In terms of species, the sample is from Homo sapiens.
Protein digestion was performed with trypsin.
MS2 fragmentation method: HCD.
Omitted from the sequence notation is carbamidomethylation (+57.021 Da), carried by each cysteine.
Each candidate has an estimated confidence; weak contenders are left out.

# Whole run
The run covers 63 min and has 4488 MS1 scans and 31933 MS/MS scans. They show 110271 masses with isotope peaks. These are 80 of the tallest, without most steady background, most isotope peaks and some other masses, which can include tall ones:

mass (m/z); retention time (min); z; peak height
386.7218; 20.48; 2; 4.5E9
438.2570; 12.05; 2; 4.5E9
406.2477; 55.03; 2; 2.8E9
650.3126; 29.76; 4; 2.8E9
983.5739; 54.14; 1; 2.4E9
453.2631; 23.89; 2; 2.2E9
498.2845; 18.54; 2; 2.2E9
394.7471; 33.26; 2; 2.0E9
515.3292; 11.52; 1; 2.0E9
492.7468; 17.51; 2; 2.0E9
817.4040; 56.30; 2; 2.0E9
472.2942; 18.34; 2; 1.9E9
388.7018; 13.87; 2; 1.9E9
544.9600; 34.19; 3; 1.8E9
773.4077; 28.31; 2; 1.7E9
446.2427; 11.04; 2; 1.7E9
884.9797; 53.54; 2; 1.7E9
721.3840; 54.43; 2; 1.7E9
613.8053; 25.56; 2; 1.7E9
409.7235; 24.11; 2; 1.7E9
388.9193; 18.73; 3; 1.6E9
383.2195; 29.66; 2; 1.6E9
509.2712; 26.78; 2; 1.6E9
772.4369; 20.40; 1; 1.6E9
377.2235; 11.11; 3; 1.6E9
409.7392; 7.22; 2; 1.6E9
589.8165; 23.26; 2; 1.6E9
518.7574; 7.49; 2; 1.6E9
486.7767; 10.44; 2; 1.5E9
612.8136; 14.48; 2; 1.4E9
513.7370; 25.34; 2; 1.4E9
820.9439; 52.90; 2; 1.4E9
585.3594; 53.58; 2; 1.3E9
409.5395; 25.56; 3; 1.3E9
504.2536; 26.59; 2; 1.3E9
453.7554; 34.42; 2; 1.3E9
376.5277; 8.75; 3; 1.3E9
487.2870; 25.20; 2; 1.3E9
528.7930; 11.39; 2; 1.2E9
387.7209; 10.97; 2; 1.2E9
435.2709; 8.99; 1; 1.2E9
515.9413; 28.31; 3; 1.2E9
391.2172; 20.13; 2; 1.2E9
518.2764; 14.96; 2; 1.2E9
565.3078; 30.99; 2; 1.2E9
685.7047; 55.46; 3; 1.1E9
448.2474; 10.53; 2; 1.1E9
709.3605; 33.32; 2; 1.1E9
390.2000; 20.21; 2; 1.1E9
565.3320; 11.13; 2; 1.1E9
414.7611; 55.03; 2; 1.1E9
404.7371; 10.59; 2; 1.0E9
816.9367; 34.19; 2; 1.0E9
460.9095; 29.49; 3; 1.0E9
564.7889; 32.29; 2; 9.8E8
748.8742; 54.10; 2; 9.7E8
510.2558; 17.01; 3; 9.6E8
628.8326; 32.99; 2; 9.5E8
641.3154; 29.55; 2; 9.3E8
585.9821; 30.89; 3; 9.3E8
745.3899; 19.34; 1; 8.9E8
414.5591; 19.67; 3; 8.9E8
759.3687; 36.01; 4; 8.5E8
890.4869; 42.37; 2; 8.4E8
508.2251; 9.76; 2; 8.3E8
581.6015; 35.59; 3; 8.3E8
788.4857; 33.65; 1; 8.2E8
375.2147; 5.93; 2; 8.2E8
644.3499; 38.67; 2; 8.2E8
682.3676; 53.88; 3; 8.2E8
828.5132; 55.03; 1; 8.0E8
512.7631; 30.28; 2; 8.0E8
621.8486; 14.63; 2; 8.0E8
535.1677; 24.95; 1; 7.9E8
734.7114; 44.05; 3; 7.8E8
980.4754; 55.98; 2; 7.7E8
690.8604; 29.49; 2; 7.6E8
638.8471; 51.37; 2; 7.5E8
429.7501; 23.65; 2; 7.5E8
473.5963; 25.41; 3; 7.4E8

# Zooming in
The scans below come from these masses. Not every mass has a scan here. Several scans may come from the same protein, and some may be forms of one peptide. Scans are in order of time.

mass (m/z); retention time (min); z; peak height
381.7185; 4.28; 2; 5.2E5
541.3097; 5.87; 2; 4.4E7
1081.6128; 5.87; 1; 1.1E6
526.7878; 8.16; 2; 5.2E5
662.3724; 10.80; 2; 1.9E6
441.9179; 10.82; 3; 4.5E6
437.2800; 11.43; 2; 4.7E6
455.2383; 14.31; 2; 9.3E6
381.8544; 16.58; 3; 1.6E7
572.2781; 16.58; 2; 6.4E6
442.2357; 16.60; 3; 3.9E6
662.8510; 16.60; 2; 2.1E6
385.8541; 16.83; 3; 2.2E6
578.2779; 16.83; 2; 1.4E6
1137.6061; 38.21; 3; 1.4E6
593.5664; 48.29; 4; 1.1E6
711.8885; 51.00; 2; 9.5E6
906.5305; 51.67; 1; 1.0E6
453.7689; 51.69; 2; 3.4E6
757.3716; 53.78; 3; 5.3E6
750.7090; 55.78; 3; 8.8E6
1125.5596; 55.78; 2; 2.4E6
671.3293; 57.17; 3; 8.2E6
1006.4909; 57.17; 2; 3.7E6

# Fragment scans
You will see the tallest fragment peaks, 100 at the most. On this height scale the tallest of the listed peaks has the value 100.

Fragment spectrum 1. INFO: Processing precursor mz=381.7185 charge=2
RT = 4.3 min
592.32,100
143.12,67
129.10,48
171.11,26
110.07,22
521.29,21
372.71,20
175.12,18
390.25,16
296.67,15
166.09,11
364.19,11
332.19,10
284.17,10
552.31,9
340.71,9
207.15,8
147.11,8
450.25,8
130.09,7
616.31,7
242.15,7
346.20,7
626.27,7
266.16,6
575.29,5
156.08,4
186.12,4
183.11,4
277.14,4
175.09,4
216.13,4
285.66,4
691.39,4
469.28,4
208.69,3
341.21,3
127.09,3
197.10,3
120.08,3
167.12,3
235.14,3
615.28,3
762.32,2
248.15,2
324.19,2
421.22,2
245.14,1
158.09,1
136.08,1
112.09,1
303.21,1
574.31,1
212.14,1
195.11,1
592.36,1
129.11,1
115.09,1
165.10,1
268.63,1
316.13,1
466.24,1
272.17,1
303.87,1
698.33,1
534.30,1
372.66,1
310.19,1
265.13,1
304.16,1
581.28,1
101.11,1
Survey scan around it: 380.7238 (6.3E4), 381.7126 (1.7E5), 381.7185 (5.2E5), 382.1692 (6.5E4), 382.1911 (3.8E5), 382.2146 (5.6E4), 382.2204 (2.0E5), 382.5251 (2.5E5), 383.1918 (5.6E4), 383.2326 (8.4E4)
Hits:
* AVAMSKR (0.99)
Source protein: RNA-binding protein 14 (RBM14, Q96PK6)
Matched peaks: y1 175.12, y2 303.21, y3 390.25, y4 521.29, y5 592.32, y5++ 296.67, y6 691.39, y6++ 346.20, b2 171.11, b3 242.15, y1-NH3 158.09, y5-H2O 574.31, y5-NH3 575.29, b6-H2O++ 285.66, a2 143.12, int SK 216.13, imm K 101.11, imm R-NH3 112.09

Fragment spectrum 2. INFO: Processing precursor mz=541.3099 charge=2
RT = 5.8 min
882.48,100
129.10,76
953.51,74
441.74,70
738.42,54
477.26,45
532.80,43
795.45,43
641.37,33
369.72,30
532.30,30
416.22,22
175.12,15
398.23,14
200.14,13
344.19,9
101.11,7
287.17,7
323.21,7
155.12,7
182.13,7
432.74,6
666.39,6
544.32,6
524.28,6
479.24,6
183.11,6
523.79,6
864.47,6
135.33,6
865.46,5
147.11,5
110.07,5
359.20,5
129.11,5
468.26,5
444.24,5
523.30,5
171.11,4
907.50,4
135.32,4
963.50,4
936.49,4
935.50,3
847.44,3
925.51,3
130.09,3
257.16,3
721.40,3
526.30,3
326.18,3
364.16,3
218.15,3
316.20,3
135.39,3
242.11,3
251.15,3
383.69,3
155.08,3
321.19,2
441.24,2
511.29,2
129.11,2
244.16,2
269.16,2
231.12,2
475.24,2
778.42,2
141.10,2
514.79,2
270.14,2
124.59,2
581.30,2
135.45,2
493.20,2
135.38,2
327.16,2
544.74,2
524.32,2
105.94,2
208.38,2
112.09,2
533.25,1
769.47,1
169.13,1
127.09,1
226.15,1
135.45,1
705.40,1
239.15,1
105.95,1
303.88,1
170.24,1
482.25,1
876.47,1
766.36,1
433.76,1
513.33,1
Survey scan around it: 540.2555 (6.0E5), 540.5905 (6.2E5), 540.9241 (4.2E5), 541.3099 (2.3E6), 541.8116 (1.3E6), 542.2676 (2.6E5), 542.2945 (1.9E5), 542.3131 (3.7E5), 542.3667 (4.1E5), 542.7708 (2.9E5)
Hits:
* KASGPPKGPSR (0.99)
Source protein: Cysteine-rich protein 2 (CRIP2, P52943)
Matched peaks: y1 175.12, y3 359.20, y4 416.22, y5 544.32, y6 641.37, y6++ 321.19, y7 738.42, y7++ 369.72, y8 795.45, y8++ 398.23, y9 882.48, y9++ 441.74, y10 953.51, y10++ 477.26, b2 200.14, b3 287.17, b4 344.19, b5 441.24, b7 666.39, b10 907.50, y7-NH3 721.40, y8-NH3 778.42, y9-H2O 864.47, y9-NH3 865.46, y9-H2O++ 432.74, y10-H2O 935.50, y10-NH3 936.49, y10-H2O++ 468.26, b2-H2O 182.13, b2-NH3 183.11, b3-H2O 269.16, b3-NH3 270.14, b4-H2O 326.18, b4-NH3 327.16, b8-H2O 705.40, a1 101.11, a4 316.20, p-H2O++ 532.30, p-NH3++ 532.80, int GP-CO 127.09, int GP 155.08, int PK 226.15, int SGP 242.11, int PPK 323.21, imm R-NH3 112.09

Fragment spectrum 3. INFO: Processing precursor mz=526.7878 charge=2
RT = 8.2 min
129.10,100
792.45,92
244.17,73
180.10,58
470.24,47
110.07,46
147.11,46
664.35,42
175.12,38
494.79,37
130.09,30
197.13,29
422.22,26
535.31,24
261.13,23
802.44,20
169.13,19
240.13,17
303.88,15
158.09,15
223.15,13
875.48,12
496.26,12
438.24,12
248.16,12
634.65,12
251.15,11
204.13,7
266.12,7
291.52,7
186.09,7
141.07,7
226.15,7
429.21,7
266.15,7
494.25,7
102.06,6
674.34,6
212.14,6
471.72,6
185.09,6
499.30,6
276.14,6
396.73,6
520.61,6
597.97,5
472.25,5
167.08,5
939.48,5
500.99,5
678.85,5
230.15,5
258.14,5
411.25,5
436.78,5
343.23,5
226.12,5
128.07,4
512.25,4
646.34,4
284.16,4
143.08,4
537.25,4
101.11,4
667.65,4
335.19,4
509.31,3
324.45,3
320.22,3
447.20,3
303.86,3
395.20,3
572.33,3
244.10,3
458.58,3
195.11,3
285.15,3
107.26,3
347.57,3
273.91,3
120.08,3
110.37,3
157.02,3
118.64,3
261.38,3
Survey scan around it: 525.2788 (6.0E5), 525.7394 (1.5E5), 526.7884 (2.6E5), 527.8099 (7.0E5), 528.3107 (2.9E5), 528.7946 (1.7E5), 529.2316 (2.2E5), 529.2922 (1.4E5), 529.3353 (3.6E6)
Hits:
* LM[Oxidation]KEISSTK (0.99)
Source protein: Syntaxin-binding protein 3 (STXBP3, O00186)
Matched peaks: y1 147.11, y2 248.16, y3 335.19, y4 422.22, y5 535.31, y6 664.35, y7 792.45, y7++ 396.73, y8 939.48, y8++ 470.24, b2 261.13, y1-H2O 129.10, y1-NH3 130.09, y2-H2O 230.15, y6-H2O 646.34, y8-CH4SO 875.48, y8-CH4SO++ 438.24, b2-CH4SO 197.13, p-CH4SO++ 494.79, imm K 101.11, imm E 102.06

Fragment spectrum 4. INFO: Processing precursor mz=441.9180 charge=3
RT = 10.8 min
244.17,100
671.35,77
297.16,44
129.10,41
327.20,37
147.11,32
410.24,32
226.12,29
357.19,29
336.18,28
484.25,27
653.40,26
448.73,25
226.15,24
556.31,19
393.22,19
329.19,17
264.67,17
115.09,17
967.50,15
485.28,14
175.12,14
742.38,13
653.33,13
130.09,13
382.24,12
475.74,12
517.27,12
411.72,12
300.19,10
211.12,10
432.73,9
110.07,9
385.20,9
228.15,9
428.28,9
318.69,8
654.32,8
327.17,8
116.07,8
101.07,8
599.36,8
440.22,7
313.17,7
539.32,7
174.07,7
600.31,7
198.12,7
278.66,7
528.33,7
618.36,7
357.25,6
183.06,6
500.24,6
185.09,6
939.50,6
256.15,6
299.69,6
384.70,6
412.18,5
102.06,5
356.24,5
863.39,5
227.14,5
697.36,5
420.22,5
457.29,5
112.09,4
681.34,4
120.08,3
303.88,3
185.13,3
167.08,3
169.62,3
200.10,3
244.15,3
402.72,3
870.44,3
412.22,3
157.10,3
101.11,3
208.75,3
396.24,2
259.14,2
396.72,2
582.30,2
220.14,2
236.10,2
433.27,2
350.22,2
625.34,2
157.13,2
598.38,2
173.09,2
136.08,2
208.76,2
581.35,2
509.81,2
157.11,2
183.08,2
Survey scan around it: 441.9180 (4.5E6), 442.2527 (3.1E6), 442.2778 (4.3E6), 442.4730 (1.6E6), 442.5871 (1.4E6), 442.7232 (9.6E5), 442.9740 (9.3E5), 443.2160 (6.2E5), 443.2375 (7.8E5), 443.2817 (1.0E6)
Hits:
* RKAEADPQAIPK (0.98)
Source protein: Methyl-CpG-binding protein 2 (MECP2, P51608)
Matched peaks: y1 147.11, y2 244.17, y3 357.25, y4 428.28, y6 653.40, y6++ 327.20, b3 356.24, b4 485.28, b5++ 278.66, b6 671.35, b6++ 336.18, b7++ 384.70, b8++ 448.73, b9 967.50, b9++ 484.25, y1-H2O 129.10, y1-NH3 130.09, y2-H2O 226.15, y2-NH3 227.14, y5-NH3 539.32, y6-NH3++ 318.69, y8-NH3++ 411.72, b3-H2O++ 169.62, b6-H2O 653.33, b6-NH3 654.32, b6-H2O++ 327.17, b8-NH3++ 440.22, b9-NH3++ 475.74, a4 457.29, a9 939.50, int AI-CO 157.13, int AI 185.13, int PQ-CO 198.12, int QA 200.10, int PQ 226.12, int PQA 297.16, int PQAI 410.24, int ADPQ 412.18, imm Q 101.07, imm K 101.11, imm E 102.06, imm R-NH3 112.09

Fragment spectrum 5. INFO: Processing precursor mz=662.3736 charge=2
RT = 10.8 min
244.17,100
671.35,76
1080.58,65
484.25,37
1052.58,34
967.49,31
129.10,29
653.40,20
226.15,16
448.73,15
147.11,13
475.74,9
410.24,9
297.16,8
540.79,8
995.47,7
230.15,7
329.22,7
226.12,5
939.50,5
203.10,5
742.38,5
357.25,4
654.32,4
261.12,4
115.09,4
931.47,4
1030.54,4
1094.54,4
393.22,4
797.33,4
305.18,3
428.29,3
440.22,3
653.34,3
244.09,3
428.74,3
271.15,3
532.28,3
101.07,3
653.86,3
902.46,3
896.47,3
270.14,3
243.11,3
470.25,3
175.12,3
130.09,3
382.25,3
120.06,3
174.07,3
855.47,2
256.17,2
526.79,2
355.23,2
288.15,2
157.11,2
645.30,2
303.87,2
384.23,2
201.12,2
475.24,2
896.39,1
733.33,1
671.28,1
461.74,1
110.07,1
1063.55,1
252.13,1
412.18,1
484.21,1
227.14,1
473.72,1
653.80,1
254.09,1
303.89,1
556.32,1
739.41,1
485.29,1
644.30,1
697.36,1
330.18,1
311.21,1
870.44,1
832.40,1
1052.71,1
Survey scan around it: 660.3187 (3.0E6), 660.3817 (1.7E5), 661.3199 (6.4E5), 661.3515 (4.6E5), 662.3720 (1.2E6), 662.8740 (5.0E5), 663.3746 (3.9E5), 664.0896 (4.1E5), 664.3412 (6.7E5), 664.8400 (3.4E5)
Same neutral mass as scan 4, in a different charge state and at about the same time. Shared peaks include scan 4's b8++, b9, b9++, y1, y2, y3, y4 and y6.
Hits:
* RKAEADPQAIPK (0.99)
Source protein: Methyl-CpG-binding protein 2 (MECP2, P51608)
Matched peaks: y1 147.11, y2 244.17, y3 357.25, y4 428.29, y6 653.40, b4 485.29, b5 556.32, b6 671.35, b8++ 448.73, b9 967.49, b9++ 484.25, b10 1080.58, b10++ 540.79, y1-H2O 129.10, y1-NH3 130.09, y2-H2O 226.15, y2-NH3 227.14, b6-H2O 653.34, b6-NH3 654.32, b8-NH3++ 440.22, b9-H2O++ 475.24, b9-NH3++ 475.74, b10-NH3 1063.55, b10-NH3++ 532.28, a9 939.50, a10 1052.58, p-NH3++ 653.86, int PQ 226.12, int PQA 297.16, int PQAI 410.24, int ADPQ 412.18, imm Q 101.07

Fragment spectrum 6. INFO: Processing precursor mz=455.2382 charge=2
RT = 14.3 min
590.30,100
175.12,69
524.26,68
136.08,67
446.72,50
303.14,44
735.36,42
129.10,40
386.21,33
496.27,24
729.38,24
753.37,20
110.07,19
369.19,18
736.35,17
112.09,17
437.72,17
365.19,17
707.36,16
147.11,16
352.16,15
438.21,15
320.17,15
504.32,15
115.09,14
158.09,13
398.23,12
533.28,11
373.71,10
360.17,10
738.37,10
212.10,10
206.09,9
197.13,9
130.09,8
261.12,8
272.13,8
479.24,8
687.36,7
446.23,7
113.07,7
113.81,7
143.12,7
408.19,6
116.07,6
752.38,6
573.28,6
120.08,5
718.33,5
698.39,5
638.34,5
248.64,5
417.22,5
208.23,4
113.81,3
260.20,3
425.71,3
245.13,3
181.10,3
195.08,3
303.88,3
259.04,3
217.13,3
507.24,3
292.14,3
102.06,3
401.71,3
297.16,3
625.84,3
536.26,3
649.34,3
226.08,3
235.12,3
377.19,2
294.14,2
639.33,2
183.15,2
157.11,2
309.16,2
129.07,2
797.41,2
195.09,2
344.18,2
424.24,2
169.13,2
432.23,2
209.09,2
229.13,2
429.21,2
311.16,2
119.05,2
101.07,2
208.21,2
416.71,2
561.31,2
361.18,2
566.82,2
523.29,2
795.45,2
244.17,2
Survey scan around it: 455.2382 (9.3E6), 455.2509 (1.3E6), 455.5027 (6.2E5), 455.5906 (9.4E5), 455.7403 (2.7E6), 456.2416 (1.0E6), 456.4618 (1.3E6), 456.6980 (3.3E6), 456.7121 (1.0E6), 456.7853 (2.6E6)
Hits: unidentified

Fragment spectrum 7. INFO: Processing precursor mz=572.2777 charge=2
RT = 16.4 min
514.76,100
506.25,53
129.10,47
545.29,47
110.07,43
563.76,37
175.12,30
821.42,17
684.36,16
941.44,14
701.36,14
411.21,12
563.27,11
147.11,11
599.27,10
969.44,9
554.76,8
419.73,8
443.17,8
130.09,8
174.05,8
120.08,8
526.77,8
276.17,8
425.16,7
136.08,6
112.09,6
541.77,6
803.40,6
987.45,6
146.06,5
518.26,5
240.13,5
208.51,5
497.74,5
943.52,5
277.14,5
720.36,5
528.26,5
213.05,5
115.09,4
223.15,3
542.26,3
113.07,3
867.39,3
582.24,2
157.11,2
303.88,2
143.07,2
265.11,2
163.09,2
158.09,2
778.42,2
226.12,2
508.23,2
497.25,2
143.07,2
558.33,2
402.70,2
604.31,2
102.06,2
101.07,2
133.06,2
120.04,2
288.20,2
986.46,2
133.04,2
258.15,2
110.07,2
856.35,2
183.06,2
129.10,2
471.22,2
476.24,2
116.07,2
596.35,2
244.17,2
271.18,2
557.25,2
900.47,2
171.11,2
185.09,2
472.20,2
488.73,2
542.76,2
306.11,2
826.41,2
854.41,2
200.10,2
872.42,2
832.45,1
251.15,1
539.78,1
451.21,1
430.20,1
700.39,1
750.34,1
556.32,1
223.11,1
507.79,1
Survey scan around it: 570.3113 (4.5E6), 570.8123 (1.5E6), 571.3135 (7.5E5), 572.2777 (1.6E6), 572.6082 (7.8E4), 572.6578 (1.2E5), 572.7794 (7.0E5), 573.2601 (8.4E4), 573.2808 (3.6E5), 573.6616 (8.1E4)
Hits:
* DW[Trp->Kynurenin]HRPCLR (0.90)
Source protein: Cysteine-rich protein 2 (CRIP2, P52943)
Matched peaks: y1 175.12, y2 288.20, y4 545.29, y6++ 419.73, y7++ 514.76, b2 306.11, b3 443.17, b4 599.27, b6 856.35, b7 969.44, y1-H2O 157.11, y1-NH3 158.09, y2-NH3 271.18, y4-NH3 528.26, y5-NH3 684.36, y6-NH3 821.42, y6-NH3++ 411.21, y7-NH3++ 506.25, b3-H2O 425.16, b4-NH3 582.24, a7 941.44, p-H2O++ 563.27, p-NH3++ 563.76, imm H 110.07, imm R-NH3 112.09, imm C(cam) 133.04

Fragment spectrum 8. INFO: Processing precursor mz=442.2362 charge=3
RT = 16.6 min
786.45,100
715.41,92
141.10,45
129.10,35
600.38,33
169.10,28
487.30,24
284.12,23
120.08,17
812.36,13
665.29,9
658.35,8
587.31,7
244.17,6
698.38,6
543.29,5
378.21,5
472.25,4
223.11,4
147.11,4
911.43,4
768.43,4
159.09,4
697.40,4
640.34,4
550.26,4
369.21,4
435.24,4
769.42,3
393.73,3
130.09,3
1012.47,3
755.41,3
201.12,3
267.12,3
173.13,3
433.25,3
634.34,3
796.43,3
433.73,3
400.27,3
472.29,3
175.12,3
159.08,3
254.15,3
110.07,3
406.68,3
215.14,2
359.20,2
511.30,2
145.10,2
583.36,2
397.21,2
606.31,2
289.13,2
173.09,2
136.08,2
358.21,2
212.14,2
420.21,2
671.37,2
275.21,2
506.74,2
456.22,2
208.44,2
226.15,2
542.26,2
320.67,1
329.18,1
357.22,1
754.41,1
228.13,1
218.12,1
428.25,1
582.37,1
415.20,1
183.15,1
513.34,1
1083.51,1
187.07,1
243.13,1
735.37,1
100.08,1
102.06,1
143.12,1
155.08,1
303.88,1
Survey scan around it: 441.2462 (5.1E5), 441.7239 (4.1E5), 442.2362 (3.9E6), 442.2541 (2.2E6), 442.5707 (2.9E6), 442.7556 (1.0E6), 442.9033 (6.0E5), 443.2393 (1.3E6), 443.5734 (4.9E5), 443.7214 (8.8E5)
Hits:
* IKATVFDDCKK (0.90)
Source protein: Syntaxin-binding protein 3 (STXBP3, O00186)
Matched peaks: y1 147.11, y2 275.21, y3 435.24, y3++ 218.12, y4 550.26, y5 665.29, y6 812.36, y6++ 406.68, y7 911.43, y7++ 456.22, y8 1012.47, y8++ 506.74, y9 1083.51, y9++ 542.26, y10++ 606.31, b5 513.34, y1-H2O 129.10, y1-NH3 130.09, imm F 120.08

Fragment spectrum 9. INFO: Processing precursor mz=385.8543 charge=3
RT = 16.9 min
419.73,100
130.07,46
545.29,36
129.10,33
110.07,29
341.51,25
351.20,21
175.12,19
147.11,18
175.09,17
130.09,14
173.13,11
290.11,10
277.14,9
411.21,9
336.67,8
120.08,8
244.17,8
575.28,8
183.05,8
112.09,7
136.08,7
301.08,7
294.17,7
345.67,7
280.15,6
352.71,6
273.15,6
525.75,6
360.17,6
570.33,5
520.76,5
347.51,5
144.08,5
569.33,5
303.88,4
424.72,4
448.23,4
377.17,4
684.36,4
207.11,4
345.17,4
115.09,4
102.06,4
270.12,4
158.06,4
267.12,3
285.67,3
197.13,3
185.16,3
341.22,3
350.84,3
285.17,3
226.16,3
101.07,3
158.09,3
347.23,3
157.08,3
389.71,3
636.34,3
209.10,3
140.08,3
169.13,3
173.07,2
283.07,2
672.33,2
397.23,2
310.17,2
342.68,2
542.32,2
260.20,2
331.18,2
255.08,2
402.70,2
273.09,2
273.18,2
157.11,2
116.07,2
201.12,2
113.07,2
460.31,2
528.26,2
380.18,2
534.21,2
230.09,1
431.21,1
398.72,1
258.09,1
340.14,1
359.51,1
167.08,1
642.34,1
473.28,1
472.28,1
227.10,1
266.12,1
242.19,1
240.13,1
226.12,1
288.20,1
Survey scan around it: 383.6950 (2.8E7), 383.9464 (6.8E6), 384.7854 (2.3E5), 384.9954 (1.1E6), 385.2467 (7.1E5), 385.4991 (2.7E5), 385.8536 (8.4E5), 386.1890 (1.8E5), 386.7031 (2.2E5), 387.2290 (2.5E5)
Compared with scan 7, the neutral mass is about 12.00 Da heavier. Shared peaks include scan 7's y1, y2, y4 and y6++. Moved by the same mass, divided by the ion's charge: that scan's y7++ to 520.76.
Hits:
* DW[Oxidation]HRPCLR (0.90)
Source protein: Cysteine-rich protein 2 (CRIP2, P52943)
Matched peaks: y1 175.12, y2 288.20, y3 448.23, y4 545.29, y4++ 273.15, y5++ 351.20, y6++ 419.73, y6+++ 280.15, y7++ 520.76, y7+++ 347.51, y1-H2O 157.11, y1-NH3 158.09, y3-NH3 431.21, y4-NH3 528.26, y5-NH3 684.36, y5-NH3++ 342.68, y6-NH3++ 411.21, a2 290.11, p-NH3+++ 380.18, imm H 110.07, imm R-NH3 112.09

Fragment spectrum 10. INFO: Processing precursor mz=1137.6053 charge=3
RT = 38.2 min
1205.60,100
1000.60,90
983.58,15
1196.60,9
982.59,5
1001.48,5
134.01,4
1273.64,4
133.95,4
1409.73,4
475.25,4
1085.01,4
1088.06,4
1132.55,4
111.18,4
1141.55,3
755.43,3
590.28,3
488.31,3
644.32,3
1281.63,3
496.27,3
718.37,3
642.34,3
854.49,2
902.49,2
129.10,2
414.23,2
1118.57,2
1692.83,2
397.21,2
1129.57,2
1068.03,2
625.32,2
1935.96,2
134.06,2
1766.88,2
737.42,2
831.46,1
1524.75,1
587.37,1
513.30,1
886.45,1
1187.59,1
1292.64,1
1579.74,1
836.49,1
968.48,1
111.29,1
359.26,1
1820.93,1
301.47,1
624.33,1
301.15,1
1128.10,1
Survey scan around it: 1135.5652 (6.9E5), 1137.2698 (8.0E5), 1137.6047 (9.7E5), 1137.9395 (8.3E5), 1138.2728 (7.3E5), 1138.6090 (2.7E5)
Hits: no confident match

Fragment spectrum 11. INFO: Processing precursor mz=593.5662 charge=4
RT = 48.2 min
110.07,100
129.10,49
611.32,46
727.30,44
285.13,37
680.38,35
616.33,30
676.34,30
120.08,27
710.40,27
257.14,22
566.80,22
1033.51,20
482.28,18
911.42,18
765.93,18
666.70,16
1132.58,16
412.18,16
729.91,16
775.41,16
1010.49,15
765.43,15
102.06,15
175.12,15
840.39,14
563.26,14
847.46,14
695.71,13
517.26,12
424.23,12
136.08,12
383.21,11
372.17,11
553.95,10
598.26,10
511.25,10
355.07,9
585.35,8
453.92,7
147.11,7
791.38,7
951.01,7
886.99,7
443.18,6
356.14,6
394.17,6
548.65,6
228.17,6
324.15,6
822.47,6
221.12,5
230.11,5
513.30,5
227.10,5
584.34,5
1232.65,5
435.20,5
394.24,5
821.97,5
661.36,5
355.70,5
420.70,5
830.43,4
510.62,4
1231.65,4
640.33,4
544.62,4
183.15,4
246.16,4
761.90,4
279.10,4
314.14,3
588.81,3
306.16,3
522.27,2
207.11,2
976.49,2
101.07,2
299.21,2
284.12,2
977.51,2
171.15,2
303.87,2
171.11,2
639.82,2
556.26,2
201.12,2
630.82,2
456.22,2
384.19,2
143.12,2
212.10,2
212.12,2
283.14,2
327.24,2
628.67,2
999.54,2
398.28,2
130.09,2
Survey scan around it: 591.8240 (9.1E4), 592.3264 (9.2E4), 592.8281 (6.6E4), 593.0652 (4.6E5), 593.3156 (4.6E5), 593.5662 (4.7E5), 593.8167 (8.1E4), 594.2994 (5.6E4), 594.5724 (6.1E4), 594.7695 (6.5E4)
Hits:
* HFSPEEIAVKVVGEHVEVHAR with an M+2 precursor (0.99)
Source protein: Heat shock protein beta-6 (HSPB6, O14558)
Matched peaks: y1 175.12, y2 246.16, y3 383.21, y4 482.28, y5 611.32, y6 710.40, y6++ 355.70, y7 847.46, y7++ 424.23, y8 976.49, y9 1033.51, y9++ 517.26, y10 1132.58, y10++ 566.80, y11 1231.65, y11++ 616.33, y12++ 680.38, y12+++ 453.92, y13++ 729.91, y14++ 765.43, y14+++ 510.62, y15++ 821.97, y17++ 951.01, y18++ 999.54, y18+++ 666.70, y19+++ 695.71, b2 285.13, b3 372.17, b5 598.26, b6 727.30, b7 840.39, b7++ 420.70, b8 911.42, b8++ 456.22, b9 1010.49, b14++ 761.90, b15++ 830.43, b15+++ 553.95, a2 257.14, p-NH3++++ 588.81, int AV-CO 143.12, int AV 171.11, int PE 227.10, int VK 228.17, int AVK 299.21, int SPE 314.14, int VKV 327.24, int PEE 356.14, int AVKV 398.28, int SPEE 443.18, imm E 102.06, imm H 110.07, imm F 120.08, y14++ isotope 765.93, y15++ isotope 822.47, y11 isotope 1232.65

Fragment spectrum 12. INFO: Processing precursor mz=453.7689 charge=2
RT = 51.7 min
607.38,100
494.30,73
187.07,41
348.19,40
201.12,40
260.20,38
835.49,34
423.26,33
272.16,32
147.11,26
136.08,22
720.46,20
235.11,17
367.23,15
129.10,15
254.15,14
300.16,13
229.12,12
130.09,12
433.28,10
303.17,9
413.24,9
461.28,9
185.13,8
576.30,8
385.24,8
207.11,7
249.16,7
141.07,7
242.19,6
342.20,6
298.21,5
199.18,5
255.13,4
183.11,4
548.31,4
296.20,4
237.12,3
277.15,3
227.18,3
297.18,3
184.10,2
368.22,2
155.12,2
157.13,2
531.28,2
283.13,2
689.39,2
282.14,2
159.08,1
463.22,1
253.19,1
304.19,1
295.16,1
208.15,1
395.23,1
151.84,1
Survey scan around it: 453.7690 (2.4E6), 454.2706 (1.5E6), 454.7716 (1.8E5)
Hits:
* ADLIAYLK (0.99)
Source protein: Cytochrome c (CYCS, P99999)
Matched peaks: y1 147.11, y2 260.20, y3 423.26, y4 494.30, y5 607.38, y5++ 304.19, y6 720.46, y7 835.49, b2 187.07, b3 300.16, b4 413.24, y1-H2O 129.10, y1-NH3 130.09, y2-H2O 242.19, b3-H2O 282.14, b4-H2O 395.23, a2 159.08, a3 272.16, a4 385.24, int IA-CO 157.13, int IA 185.13, int LI-CO 199.18, int DL-CO 201.12, int AY-CO 207.11, int LI 227.18, int DL 229.12, int AY 235.11, int YL-CO 249.16, int YL 277.15, int LIA 298.21, int DLI 342.20, int IAY 348.19, int LIAY 461.28, imm Y 136.08

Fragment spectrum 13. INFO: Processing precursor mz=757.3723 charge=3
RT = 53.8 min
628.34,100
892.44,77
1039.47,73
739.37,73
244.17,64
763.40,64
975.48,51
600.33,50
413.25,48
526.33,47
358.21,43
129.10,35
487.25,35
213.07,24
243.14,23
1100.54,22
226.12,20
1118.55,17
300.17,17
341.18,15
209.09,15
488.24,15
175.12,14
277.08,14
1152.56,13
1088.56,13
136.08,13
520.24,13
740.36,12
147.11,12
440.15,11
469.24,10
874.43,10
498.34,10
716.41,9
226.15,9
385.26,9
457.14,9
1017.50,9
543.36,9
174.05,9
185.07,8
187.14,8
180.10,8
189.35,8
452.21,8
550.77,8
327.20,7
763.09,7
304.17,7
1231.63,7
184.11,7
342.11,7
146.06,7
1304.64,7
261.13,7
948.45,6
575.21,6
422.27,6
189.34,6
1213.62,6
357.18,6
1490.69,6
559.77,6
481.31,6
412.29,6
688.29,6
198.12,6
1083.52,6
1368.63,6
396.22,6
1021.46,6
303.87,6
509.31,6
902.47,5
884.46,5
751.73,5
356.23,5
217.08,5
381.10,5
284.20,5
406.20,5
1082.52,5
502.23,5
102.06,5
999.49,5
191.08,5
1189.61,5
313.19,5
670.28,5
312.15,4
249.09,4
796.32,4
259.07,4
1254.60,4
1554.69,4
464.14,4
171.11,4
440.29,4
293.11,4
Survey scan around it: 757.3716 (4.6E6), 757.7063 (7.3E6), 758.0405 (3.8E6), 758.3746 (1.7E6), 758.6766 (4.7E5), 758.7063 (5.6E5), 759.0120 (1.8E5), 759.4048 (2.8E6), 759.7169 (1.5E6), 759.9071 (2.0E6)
Hits:
* NKGIIW[Trp->Kynurenin]GEDTLM[Oxidation]EYLENPK (0.90)
Source protein: Cytochrome c (CYCS, P99999)
Matched peaks: y1 147.11, y2 244.17, y3 358.21, y4 487.25, y5 600.33, y6 763.40, y7 892.44, y8 1039.47, y8++ 520.24, y9 1152.56, y11 1368.63, y13 1554.69, b2 243.14, b3 300.17, b4 413.25, b5 526.33, b6 716.41, b8 902.47, b9 1017.50, b10 1118.55, b10++ 559.77, b11 1231.63, y1-H2O 129.10, y2-H2O 226.15, y3-NH3 341.18, y4-H2O 469.24, y7-H2O 874.43, y8-CH4SO 975.48, y8-H2O 1021.46, y8-CH4SO++ 488.24, y9-CH4SO 1088.56, y10-CH4SO 1189.61, y11-CH4SO 1304.64, b2-NH3 226.12, b4-NH3 396.22, b4-H2O++ 198.12, b5-NH3 509.31, b8-H2O 884.46, b9-H2O 999.49, b10-H2O 1100.54, b10-H2O++ 550.77, b11-H2O 1213.62, b13-NH3 1490.69, a4 385.26, a5 498.34, int GI 171.11, int DT 217.08, int M[Oxidation]E-CO 249.09, int M[Oxidation]E-H2O 259.07, int LM[Oxidation] 261.13, int M[Oxidation]E 277.08, int GII 284.20, int EY 293.11, int IW[Trp->Kynurenin] 304.17, int LEN 357.18, int EYL 406.20, int KGII 412.29, int M[Oxidation]EY 440.15, imm E 102.06, imm Y 136.08

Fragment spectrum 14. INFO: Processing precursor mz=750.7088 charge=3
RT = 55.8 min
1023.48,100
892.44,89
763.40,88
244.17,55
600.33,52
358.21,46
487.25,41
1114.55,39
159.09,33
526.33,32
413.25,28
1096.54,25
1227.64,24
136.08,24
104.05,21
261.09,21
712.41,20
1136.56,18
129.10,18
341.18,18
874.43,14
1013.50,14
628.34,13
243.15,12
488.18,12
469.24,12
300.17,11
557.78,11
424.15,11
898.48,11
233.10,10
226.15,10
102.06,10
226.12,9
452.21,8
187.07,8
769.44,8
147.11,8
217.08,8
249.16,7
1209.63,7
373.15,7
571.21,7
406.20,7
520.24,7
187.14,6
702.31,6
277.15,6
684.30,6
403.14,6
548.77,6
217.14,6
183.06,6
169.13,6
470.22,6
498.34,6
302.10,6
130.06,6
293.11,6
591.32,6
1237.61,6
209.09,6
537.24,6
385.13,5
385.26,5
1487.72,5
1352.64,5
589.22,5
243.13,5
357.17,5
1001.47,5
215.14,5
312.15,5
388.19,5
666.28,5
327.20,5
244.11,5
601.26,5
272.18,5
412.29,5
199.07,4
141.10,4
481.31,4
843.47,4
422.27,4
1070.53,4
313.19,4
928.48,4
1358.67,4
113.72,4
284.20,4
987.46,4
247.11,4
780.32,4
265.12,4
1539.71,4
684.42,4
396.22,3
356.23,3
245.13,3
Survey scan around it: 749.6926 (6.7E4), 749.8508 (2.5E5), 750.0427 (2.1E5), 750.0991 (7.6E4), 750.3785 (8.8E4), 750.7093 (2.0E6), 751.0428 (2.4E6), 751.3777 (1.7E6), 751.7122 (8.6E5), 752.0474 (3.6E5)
Relative to scan 13, this peptide measures about 19.99 Da lighter. Shared peaks include scan 13's b5, y1, y2, y3, y4, y5, y6 and y7.
Hits:
* NKGIIWGEDTLMEYLENPK (0.99)
Source protein: Cytochrome c (CYCS, P99999)
Matched peaks: y1 147.11, y2 244.17, y3 358.21, y4 487.25, y5 600.33, y6 763.40, y7 892.44, y8 1023.48, y9 1136.56, y10 1237.61, y11 1352.64, b2 243.15, b3 300.17, b4 413.25, b5 526.33, b6 712.41, b7 769.44, b8 898.48, b9 1013.50, b10 1114.55, b10++ 557.78, b11 1227.64, b12 1358.67, b13 1487.72, y1-H2O 129.10, y2-H2O 226.15, y3-NH3 341.18, y4-H2O 469.24, y4-NH3 470.22, y7-H2O 874.43, b2-NH3 226.12, b4-NH3 396.22, b10-H2O 1096.54, b10-H2O++ 548.77, b11-H2O 1209.63, a4 385.26, a5 498.34, a6 684.42, int GE 187.07, int TL-CO 187.14, int DT-H2O 199.07, int TL 215.14, int DT 217.08, int LM-CO 217.14, int ME-CO 233.10, int LE 243.13, int WG 244.11, int LM 245.13, int YL-CO 249.16, int ME 261.09, int EY-CO 265.12, int YL 277.15, int GII 284.20, int EY 293.11, int GED 302.10, int LEN 357.17, int WGE 373.15, int EYL-H2O 388.19, int GEDT 403.14, int EYL 406.20, int KGII 412.29, int MEY 424.15, int WGED 488.18, int YLEN 520.24, int LMEY 537.24, imm E 102.06, imm M 104.05, imm Y 136.08, imm W 159.09

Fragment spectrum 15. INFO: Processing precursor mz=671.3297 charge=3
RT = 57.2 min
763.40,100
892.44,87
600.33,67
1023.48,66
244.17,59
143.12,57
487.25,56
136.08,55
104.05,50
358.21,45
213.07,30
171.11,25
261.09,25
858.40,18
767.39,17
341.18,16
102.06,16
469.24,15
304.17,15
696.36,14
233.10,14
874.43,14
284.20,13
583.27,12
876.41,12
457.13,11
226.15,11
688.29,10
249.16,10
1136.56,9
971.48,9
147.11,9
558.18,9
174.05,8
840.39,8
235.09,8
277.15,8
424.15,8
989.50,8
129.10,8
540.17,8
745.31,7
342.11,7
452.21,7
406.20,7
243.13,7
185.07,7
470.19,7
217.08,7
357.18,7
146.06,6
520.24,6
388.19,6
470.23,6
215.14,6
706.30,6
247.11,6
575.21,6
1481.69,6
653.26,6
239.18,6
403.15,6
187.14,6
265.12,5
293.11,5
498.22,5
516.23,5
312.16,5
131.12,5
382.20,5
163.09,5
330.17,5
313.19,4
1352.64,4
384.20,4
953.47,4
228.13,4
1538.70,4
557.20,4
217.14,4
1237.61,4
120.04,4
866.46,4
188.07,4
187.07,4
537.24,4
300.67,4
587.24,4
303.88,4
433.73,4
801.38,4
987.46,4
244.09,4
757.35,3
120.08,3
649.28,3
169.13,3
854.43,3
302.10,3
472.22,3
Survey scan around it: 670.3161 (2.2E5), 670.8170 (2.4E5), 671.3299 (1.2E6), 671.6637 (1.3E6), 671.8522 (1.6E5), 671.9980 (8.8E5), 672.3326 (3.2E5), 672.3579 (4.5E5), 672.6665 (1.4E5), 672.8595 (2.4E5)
Against scan 14, the neutral mass is about 238.14 Da lighter. Shared peaks include that scan's y4, y5, y6, y7, y8, y9, y10 and y11. Moved by the same mass: scan 14's b10 to 876.41 (b8 here), b11 to 989.50 (b9 here).
Hits:
* GIIW[Trp->Kynurenin]GEDTLMEYLENPK (0.90)
Source protein: Cytochrome c (CYCS, P99999)
Matched peaks: y1 147.11, y2 244.17, y3 358.21, y4 487.25, y5 600.33, y5++ 300.67, y6 763.40, y6++ 382.20, y7 892.44, y8 1023.48, y9 1136.56, y10 1237.61, y11 1352.64, y12 1481.69, y13 1538.70, b2 171.11, b3 284.20, b8 876.41, b9 989.50, y1-H2O 129.10, y2-H2O 226.15, y3-NH3 341.18, y4-H2O 469.24, y4-NH3 470.23, y7-H2O 874.43, b7-H2O 757.35, b8-H2O 858.40, b9-H2O 971.48, a2 143.12, int GE 187.07, int TL-CO 187.14, int TL 215.14, int DT 217.08, int ME-CO 233.10, int LE 243.13, int EN 244.09, int YL-CO 249.16, int ME 261.09, int EY-CO 265.12, int YL 277.15, int EY 293.11, int GED 302.10, int IW[Trp->Kynurenin] 304.17, int DTL-H2O 312.16, int DTL 330.17, int LEN 357.18, int EYL-H2O 388.19, int GEDT 403.15, int EYL 406.20, int MEY 424.15, int YLEN 520.24, int LMEY 537.24, imm E 102.06, imm M 104.05, imm Y 136.08

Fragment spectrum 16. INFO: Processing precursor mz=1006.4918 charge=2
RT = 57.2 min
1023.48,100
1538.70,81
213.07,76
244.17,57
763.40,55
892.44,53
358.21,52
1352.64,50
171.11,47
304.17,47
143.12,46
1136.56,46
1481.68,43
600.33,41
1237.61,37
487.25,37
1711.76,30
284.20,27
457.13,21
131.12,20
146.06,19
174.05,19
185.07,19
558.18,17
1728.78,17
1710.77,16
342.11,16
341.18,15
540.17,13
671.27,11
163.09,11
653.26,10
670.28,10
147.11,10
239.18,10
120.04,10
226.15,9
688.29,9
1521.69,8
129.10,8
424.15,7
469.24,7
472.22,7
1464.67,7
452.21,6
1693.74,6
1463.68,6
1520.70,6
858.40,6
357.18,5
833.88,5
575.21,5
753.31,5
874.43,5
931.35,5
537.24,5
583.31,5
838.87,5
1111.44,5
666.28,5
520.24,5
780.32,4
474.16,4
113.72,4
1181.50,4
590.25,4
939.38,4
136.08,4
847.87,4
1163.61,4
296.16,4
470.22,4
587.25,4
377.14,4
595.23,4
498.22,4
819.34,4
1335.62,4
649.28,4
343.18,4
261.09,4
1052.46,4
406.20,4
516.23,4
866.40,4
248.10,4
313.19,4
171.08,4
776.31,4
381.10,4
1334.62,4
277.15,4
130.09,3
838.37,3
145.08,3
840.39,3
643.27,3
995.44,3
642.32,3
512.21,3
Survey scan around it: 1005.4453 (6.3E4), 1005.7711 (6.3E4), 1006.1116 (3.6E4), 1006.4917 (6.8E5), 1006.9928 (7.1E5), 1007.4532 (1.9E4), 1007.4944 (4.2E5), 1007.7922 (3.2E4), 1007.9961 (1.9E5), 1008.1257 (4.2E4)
Same neutral mass as scan 15, at another charge and at about the same time. The peaks in common include that scan's y6, y7, y8, y9, y10, y11, y12 and y13.
Hits:
* GIIW[Trp->Kynurenin]GEDTLMEYLENPK (0.90)
Source protein: Cytochrome c (CYCS, P99999)
Matched peaks: y1 147.11, y2 244.17, y3 358.21, y4 487.25, y5 600.33, y6 763.40, y7 892.44, y8 1023.48, y9 1136.56, y10 1237.61, y11 1352.64, y12 1481.68, y13 1538.70, y14 1728.78, b2 171.11, b3 284.20, y1-H2O 129.10, y1-NH3 130.09, y2-H2O 226.15, y3-NH3 341.18, y4-H2O 469.24, y4-NH3 470.22, y5-NH3 583.31, y7-H2O 874.43, y11-H2O 1334.62, y11-NH3 1335.62, y12-H2O 1463.68, y13-H2O 1520.70, y14-H2O 1710.77, y14-NH3 1711.76, b6-H2O 642.32, b8-H2O 858.40, a2 143.12, int W[Trp->Kynurenin]G 248.10, int ME 261.09, int YL 277.15, int IW[Trp->Kynurenin] 304.17, int LEN 357.18, int W[Trp->Kynurenin]GE 377.14, int EYL 406.20, int MEY 424.15, int YLEN 520.24, int LMEY 537.24, imm Y 136.08, y12-H2O isotope 1464.67, y13-H2O isotope 1521.69

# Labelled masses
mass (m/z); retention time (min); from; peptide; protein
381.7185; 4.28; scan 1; AVAMSKR; RBM14
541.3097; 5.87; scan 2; KASGPPKGPSR; CRIP2
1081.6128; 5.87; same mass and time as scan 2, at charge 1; KASGPPKGPSR; CRIP2
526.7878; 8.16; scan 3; LM[Oxidation]KEISSTK; STXBP3
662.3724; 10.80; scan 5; RKAEADPQAIPK; MECP2
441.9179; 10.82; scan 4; RKAEADPQAIPK; MECP2
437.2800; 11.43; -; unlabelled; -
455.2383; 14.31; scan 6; unlabelled; -
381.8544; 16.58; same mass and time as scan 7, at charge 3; DW[Trp->Kynurenin]HRPCLR; CRIP2
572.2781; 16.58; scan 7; DW[Trp->Kynurenin]HRPCLR; CRIP2
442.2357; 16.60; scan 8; IKATVFDDCKK; STXBP3
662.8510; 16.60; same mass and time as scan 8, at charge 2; IKATVFDDCKK; STXBP3
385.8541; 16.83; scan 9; DW[Oxidation]HRPCLR; CRIP2
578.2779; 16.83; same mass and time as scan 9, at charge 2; DW[Oxidation]HRPCLR; CRIP2
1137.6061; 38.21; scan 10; unlabelled; -
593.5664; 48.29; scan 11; HFSPEEIAVKVVGEHVEVHAR with an M+2 precursor; HSPB6
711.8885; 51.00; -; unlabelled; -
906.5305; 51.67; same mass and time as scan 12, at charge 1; ADLIAYLK; CYCS
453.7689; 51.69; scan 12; ADLIAYLK; CYCS
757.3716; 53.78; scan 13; NKGIIW[Trp->Kynurenin]GEDTLM[Oxidation]EYLENPK; CYCS
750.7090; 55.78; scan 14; NKGIIWGEDTLMEYLENPK; CYCS
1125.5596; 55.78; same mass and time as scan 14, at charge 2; NKGIIWGEDTLMEYLENPK; CYCS
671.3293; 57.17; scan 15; GIIW[Trp->Kynurenin]GEDTLMEYLENPK; CYCS
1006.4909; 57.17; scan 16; GIIW[Trp->Kynurenin]GEDTLMEYLENPK; CYCS

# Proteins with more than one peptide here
- Scans 2, 7 and 9: 2 peptides of Cysteine-rich protein 2 (CRIP2, P52943). These scans cover residues 102-112 and 145-152 of its 208 residues.
- Scans 3 and 8: 2 peptides of Syntaxin-binding protein 3 (STXBP3, O00186). These scans cover residues 18-28 and 307-315 of its 592 residues.
- Scans 12, 13, 14, 15 and 16: 3 peptides of Cytochrome c (CYCS, P99999). These scans cover residues 55-73 and 93-100 of its 105 residues.